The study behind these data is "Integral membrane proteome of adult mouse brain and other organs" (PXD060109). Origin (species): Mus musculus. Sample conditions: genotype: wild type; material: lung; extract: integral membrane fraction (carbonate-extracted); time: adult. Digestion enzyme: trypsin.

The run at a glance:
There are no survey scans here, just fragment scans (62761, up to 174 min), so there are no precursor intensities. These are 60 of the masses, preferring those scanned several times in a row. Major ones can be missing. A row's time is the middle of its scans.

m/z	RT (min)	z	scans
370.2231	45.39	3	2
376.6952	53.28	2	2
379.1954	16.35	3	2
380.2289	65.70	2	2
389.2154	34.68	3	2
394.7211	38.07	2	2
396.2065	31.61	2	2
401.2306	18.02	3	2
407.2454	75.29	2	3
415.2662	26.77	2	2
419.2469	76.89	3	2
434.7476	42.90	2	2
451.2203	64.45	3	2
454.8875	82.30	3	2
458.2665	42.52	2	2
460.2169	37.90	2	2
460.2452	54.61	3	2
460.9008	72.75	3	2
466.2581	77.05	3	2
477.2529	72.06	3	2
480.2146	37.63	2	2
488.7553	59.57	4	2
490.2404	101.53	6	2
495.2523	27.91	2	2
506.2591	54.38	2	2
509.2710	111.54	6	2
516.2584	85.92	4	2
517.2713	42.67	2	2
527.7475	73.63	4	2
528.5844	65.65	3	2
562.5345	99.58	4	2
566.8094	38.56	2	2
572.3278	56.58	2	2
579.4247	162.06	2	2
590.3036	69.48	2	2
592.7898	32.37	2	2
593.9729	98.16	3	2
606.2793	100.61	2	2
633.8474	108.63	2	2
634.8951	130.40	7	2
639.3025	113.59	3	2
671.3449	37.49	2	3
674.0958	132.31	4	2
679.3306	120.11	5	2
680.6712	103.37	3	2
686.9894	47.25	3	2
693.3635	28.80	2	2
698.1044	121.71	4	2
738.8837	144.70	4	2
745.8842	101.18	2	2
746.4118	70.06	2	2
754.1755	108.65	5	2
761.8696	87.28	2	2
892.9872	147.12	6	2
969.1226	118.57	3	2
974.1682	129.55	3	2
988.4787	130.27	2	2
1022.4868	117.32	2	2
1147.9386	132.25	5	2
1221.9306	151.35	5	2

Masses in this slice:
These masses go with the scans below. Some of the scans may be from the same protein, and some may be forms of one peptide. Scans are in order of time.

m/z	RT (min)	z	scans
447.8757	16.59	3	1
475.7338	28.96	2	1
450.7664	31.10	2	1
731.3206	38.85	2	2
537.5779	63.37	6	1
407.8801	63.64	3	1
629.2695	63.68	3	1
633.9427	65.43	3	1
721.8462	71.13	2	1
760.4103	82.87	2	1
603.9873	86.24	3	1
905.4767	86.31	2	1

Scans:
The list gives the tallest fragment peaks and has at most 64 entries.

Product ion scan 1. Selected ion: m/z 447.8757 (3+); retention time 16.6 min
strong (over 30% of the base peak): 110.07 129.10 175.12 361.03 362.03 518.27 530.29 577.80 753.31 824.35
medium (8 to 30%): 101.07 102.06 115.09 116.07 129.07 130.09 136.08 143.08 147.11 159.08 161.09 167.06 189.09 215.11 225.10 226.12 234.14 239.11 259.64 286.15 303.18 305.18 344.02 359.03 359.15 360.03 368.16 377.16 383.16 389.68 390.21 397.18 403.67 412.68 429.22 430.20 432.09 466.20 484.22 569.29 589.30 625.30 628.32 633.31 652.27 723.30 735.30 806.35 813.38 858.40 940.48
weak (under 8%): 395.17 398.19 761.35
Sequences that fit:
- TGTHSPGDAAGSQR [99%]
From: Cytochrome c oxidase subunit 4 isoform 2, mitochondrial (Cox4i2, Q91W29)
What each peak is: 101.07 -> Q immonium, 110.07 -> H immonium, 115.09 -> AA-CO internal, 129.07 -> AG internal, 143.08 -> AA internal, 159.08 -> b2, 175.12 -> y1, 215.11 -> y4-H2O^2+, 225.10 -> HS internal, 239.11 -> TH internal, 259.64 -> y5^2+, 286.15 -> y2-NH3, 303.18 -> y2, 368.16 -> b8-H2O^2+, 377.16 -> b8^2+, 383.16 -> GTHS internal, 390.21 -> y3, 397.18 -> b4, 403.67 -> b9-H2O^2+, 412.68 -> b9^2+, 429.22 -> y4-H2O, 430.20 -> y4-NH3, 466.20 -> b5-H2O, 484.22 -> b5, 518.27 -> y5, 589.30 -> y6, 735.30 -> b8-H2O, 753.31 -> b8, 761.35 -> y8, 806.35 -> b9-H2O, 824.35 -> b9, 858.40 -> y9

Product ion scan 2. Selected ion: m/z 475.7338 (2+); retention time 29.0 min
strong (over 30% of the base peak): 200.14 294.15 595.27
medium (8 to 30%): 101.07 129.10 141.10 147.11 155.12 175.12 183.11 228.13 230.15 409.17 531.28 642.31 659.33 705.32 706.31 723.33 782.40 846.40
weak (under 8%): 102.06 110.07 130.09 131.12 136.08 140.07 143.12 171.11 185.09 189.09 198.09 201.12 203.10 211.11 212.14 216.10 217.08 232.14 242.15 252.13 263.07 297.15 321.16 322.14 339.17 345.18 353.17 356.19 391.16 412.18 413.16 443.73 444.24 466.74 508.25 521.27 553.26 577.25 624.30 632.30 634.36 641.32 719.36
Sequences that fit:
- NLQSVDM[Oxidation]K [99%]
From: CD44 antigen (Cd44, P15379)
What each peak is: 101.07 -> Q immonium, 129.10 -> y1-H2O, 130.09 -> y1-NH3, 147.11 -> y1, 198.09 -> QS-H2O internal, 200.14 -> a2, 211.11 -> b2-NH3, 216.10 -> QS internal, 228.13 -> b2, 230.15 -> y2-CH4SO, 242.15 -> LQ internal, 263.07 -> DM[Oxidation] internal, 294.15 -> y2, 339.17 -> b3-NH3, 345.18 -> y3-CH4SO, 353.17 -> y6-H2O^2+, 356.19 -> b3, 391.16 -> y3-H2O, 409.17 -> y3, 508.25 -> y4, 531.28 -> y5-CH4SO, 595.27 -> y5, 659.33 -> y6-CH4SO, 705.32 -> y6-H2O, 706.31 -> y6-NH3, 723.33 -> y6

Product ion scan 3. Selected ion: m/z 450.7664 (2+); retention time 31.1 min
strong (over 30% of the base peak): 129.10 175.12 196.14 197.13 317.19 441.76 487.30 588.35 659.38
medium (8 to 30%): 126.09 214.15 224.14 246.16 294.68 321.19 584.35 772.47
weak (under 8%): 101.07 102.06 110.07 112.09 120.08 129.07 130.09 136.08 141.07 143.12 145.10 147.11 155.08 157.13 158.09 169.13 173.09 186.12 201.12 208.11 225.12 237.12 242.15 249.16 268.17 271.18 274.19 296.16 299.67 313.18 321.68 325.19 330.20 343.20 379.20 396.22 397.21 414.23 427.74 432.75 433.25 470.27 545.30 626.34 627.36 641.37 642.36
Sequences that fit: unidentified

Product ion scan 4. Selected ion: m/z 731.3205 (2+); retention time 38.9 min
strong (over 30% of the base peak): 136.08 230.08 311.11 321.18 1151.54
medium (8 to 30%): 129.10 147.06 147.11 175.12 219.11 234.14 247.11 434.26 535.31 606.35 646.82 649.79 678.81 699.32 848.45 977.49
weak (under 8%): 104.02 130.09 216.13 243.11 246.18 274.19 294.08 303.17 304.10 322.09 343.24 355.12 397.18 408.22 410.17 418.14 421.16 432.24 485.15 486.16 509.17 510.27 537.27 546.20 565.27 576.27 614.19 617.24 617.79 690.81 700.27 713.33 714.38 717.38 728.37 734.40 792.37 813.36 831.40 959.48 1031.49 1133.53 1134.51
Sequences that fit: unidentified

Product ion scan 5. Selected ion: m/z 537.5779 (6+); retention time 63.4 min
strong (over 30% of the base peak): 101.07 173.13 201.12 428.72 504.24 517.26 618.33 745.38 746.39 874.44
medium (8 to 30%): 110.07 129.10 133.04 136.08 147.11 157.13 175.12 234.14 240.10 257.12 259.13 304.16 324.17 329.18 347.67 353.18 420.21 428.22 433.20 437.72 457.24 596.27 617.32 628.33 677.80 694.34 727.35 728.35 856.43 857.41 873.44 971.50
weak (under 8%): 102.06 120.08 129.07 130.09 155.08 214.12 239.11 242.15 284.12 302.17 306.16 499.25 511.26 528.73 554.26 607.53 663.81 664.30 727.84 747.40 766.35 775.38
Sequences that fit: no confident match
Some peaks fit a peptide that may have been co-isolated: SLQQLAEER (2+, m/z 537.28): 175.12 -> y1, 201.12 -> b2, 304.16 -> y2, 329.18 -> b3, 433.20 -> y3, 457.24 -> b4, 504.24 -> y4, 617.32 -> y5, 745.38 -> y6, 873.44 -> y7

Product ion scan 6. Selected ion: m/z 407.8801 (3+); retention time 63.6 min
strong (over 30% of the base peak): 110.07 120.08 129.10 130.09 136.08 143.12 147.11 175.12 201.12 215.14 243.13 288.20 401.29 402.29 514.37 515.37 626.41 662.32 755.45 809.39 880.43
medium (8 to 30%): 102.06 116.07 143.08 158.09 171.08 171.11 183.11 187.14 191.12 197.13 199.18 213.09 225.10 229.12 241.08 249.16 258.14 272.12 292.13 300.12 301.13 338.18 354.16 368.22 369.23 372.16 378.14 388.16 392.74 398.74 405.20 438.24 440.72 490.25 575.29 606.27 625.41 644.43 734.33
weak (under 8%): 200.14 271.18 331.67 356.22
Sequences that fit:
- LEVAFSHYQK [99%]
From: Pulmonary surfactant-associated protein D (Sftpd, P50404)
What each peak is: 102.06 -> E immonium, 110.07 -> H immonium, 120.08 -> F immonium, 129.10 -> y1-H2O, 130.09 -> y1-NH3, 136.08 -> Y immonium, 147.11 -> y1, 215.14 -> a2, 243.13 -> b2, 258.14 -> y2-NH3, 331.67 -> y5^2+, 372.16 -> FSH internal, 388.16 -> SHY internal, 405.20 -> y6^2+, 438.24 -> y3, 440.72 -> y7^2+, 490.25 -> y8^2+, 575.29 -> y4, 662.32 -> y5, 809.39 -> y6, 880.43 -> y7

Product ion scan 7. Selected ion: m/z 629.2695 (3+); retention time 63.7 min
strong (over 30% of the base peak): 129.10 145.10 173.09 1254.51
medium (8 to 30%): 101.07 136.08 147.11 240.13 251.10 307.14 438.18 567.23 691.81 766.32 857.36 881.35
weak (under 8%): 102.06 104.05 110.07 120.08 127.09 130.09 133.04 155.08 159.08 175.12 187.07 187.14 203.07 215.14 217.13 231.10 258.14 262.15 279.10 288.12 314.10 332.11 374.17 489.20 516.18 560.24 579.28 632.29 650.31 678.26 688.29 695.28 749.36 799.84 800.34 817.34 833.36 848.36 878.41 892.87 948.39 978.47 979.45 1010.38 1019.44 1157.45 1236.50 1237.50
Sequences that fit:
- TADSEKPFEDAQEMC[Carbamidomethyl]K [99%]
From: Pulmonary surfactant-associated protein D (Sftpd, P50404)
What each peak is: 101.07 -> Q immonium, 102.06 -> E immonium, 104.05 -> M immonium, 120.08 -> F immonium, 129.10 -> y1-H2O, 130.09 -> y1-NH3, 133.04 -> C(cam) immonium, 145.10 -> a2, 147.11 -> y1, 155.08 -> b2-H2O, 159.08 -> AD-CO internal, 173.09 -> b2, 187.07 -> AD internal, 203.07 -> DS internal, 240.13 -> EK-H2O internal, 258.14 -> EK internal, 288.12 -> b3, 307.14 -> y2, 314.10 -> DSE-H2O internal, 332.11 -> DSE internal, 374.17 -> PFE internal, 438.18 -> y3, 489.20 -> PFED internal, 560.24 -> PFEDA internal, 567.23 -> y4, 632.29 -> b6, 678.26 -> y5-NH3, 688.29 -> PFEDAQ internal, 691.81 -> y11^2+, 695.28 -> y5, 766.32 -> y6, 799.84 -> y13^2+, 800.34 -> y13^2+ M+1, 848.36 -> y14-H2O^2+, 857.36 -> y14^2+, 881.35 -> y7, 892.87 -> y15^2+, 1010.38 -> y8, 1157.45 -> y9, 1236.50 -> y10-H2O, 1237.50 -> y10-NH3, 1254.51 -> y10

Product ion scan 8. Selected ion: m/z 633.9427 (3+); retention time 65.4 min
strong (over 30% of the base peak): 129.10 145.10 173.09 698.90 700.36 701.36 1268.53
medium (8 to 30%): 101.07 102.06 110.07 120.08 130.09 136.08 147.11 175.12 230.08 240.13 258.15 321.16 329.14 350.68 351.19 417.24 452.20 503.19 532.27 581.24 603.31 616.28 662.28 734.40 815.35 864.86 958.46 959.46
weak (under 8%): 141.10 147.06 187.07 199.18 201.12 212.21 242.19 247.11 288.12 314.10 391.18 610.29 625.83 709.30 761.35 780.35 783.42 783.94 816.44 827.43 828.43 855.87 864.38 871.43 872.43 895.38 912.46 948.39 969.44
Compared with scan 7, the neutral mass is about 14.02 Da heavier. Shared peaks include that scan's b2, b3 and y1. Shifted by that mass: that scan's y2 to 321.16, y3 to 452.20, y4 to 581.24, y5 to 709.30, y6 to 780.35.
Sequences that fit:
- TADSEKPFEDAQEMC[Propionamide]K [90%]
From: Pulmonary surfactant-associated protein D (Sftpd, P50404)
What each peak is: 101.07 -> Q immonium, 102.06 -> E immonium, 120.08 -> F immonium, 129.10 -> y1-H2O, 130.09 -> y1-NH3, 145.10 -> a2, 147.11 -> y1, 173.09 -> b2, 288.12 -> b3, 321.16 -> y2, 329.14 -> AQE internal, 452.20 -> y3, 581.24 -> y4, 709.30 -> y5, 780.35 -> y6, 855.87 -> y14-NH3^2+, 864.38 -> y14^2+, 895.38 -> y7, 1268.53 -> y10

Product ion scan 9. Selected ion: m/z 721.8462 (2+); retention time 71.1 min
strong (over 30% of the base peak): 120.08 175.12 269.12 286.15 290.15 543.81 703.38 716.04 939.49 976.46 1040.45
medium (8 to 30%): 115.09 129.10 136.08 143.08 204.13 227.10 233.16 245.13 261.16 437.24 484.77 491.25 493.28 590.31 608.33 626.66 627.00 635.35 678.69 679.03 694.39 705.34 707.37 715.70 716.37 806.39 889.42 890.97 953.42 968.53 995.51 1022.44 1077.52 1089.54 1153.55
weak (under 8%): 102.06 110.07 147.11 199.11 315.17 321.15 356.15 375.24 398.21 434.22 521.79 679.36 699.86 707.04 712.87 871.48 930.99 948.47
Sequences that fit:
- AAFLSM[Oxidation]TDVGTEGK [99%]
From: Pulmonary surfactant-associated protein D (Sftpd, P50404)
What each peak is: 102.06 -> E immonium, 115.09 -> a2, 120.08 -> F immonium, 129.10 -> y1-H2O, 143.08 -> b2, 147.11 -> y1, 204.13 -> y2, 290.15 -> b3, 315.17 -> y3-H2O, 434.22 -> y4, 491.25 -> y5, 590.31 -> y6, 705.34 -> y7, 806.39 -> y8, 889.42 -> y9-CH4SO, 953.42 -> y9, 976.46 -> y10-CH4SO, 1022.44 -> y10-H2O, 1040.45 -> y10, 1089.54 -> y11-CH4SO, 1153.55 -> y11

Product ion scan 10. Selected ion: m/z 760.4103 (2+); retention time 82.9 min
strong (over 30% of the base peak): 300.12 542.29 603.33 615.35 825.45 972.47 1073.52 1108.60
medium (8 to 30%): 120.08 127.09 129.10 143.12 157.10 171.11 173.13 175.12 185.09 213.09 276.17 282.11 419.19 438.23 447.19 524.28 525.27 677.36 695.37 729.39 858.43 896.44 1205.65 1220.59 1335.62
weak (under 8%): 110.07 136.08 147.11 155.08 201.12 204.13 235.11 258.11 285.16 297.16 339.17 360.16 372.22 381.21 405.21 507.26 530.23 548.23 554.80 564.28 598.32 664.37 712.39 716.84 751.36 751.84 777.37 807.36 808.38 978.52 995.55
Sequences that fit:
- GLSGPP[Oxidation]GLP[Oxidation]GIP[Oxidation]GPAGK [75%]
From: Pulmonary surfactant-associated protein D (Sftpd, P50404), if the peptide is right
What each peak is: 127.09 -> GP-CO internal, 129.10 -> y1-H2O, 143.12 -> a2, 147.11 -> y1, 155.08 -> GP internal, 171.11 -> b2, 173.13 -> LS-CO internal, 201.12 -> LS internal, 204.13 -> y2, 297.16 -> b4-H2O, 339.17 -> P[Oxidation]GPA internal, 372.22 -> y4, 381.21 -> PP[Oxidation]GL internal, 507.26 -> b6-H2O, 525.27 -> b6, 542.29 -> y6, 554.80 -> y12^2+, 564.28 -> b7-H2O, 603.33 -> y13^2+, 677.36 -> b8-H2O, 695.37 -> b8, 825.45 -> y9, 978.52 -> b11, 995.55 -> y11, 1108.60 -> y12, 1205.65 -> y13

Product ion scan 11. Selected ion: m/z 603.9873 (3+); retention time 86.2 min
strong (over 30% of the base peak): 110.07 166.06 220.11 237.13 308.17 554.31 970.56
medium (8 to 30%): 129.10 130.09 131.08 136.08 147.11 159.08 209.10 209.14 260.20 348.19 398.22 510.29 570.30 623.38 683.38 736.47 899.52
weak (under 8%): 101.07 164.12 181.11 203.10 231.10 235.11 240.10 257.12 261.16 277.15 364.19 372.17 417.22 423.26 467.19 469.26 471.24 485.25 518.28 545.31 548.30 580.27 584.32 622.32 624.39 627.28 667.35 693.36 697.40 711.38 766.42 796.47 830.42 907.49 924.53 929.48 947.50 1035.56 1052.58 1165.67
Sequences that fit:
- SATENAAIQQLITAHNK [99%]
From: Pulmonary surfactant-associated protein D (Sftpd, P50404)
What each peak is: 101.07 -> Q immonium, 110.07 -> H immonium, 129.10 -> y1-H2O, 130.09 -> y1-NH3, 131.08 -> y2^2+, 147.11 -> y1, 159.08 -> b2, 257.12 -> NAA internal, 261.16 -> y2, 398.22 -> y3, 469.26 -> y4, 518.28 -> y9-NH3^2+, 570.30 -> y5, 627.28 -> b7-H2O, 683.38 -> y6, 796.47 -> y7, 907.49 -> y8-NH3, 924.53 -> y8, 1035.56 -> y9-NH3, 1052.58 -> y9, 1165.67 -> y10
Another precursor seems to contribute: VHAYIISYLK (2+, m/z 603.85): 237.13 -> b2, 260.20 -> y2, 308.17 -> b3, 423.26 -> y3, 471.24 -> b4, 510.29 -> y4, 584.32 -> b5, 623.38 -> y5, 736.47 -> y6, 899.52 -> y7, 947.50 -> b8, 970.56 -> y8

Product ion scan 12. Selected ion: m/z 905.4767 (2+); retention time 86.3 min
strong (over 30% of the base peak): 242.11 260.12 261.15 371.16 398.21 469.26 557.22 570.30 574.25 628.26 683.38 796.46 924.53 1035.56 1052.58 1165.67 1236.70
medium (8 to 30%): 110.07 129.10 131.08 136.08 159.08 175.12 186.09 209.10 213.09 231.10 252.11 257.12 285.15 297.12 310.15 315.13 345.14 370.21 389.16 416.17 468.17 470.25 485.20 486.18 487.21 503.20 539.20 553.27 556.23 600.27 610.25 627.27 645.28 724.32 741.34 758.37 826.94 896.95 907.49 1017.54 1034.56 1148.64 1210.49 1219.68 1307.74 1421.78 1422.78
The same neutral mass as scan 11, at another charge and at about the same time. Recurring here: that scan's y3, y4, y5, y6, y7, y8, y9 and y10.
Sequences that fit:
- SATENAAIQQLITAHNK [99%]
From: Pulmonary surfactant-associated protein D (Sftpd, P50404)
What each peak is: 110.07 -> H immonium, 129.10 -> y1-H2O, 131.08 -> a2, 159.08 -> b2, 186.09 -> NA internal, 209.10 -> AH internal, 213.09 -> TE-H2O internal, 231.10 -> TE internal, 242.11 -> b3-H2O, 252.11 -> HN internal, 257.12 -> QQ internal, 260.12 -> b3, 261.15 -> y2, 297.12 -> ENA-H2O internal, 310.15 -> TAH internal, 315.13 -> ENA internal, 345.14 -> TEN internal, 370.21 -> IQQ internal, 371.16 -> b4-H2O, 389.16 -> b4, 398.21 -> y3, 416.17 -> ATEN internal, 469.26 -> y4, 485.20 -> b5-H2O, 486.18 -> b5-NH3, 503.20 -> b5, 553.27 -> y5-NH3, 556.23 -> b6-H2O, 557.22 -> b6-NH3, 570.30 -> y5, 574.25 -> b6, 627.27 -> b7-H2O, 628.26 -> b7-NH3, 645.28 -> b7, 683.38 -> y6, 741.34 -> b8-NH3, 758.37 -> b8, 796.46 -> y7, 907.49 -> y8-NH3, 924.53 -> y8, 1034.56 -> y9-H2O, 1035.56 -> y9-NH3, 1052.58 -> y9, 1148.64 -> y10-NH3, 1165.67 -> y10, 1219.68 -> y11-NH3, 1236.70 -> y11, 1307.74 -> y12, 1421.78 -> y13, 1422.78 -> y13 M+1

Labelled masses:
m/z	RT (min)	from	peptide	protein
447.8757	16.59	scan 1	TGTHSPGDAAGSQR	Cox4i2
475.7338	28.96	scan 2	NLQSVDM[Oxidation]K	Cd44
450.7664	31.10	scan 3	no label	-
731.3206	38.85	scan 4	no label	-
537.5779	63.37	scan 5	no label	-
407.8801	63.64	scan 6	LEVAFSHYQK	Sftpd
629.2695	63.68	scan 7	TADSEKPFEDAQEMC[Carbamidomethyl]K	Sftpd
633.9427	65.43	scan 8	TADSEKPFEDAQEMC[Propionamide]K	Sftpd
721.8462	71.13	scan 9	AAFLSM[Oxidation]TDVGTEGK	Sftpd
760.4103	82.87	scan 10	GLSGPP[Oxidation]GLP[Oxidation]GIP[Oxidation]GPAGK (uncertain)	Sftpd, if the peptide is right
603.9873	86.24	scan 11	SATENAAIQQLITAHNK	Sftpd
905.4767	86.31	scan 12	SATENAAIQQLITAHNK	Sftpd

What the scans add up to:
- Scans 6, 7, 8, 9, 11 and 12: 4 peptides of Pulmonary surfactant-associated protein D (Sftpd, P50404). These scans cover residues 240-249, 266-281 and 292-322 of its 374 residues. Scan 10 may belong here too.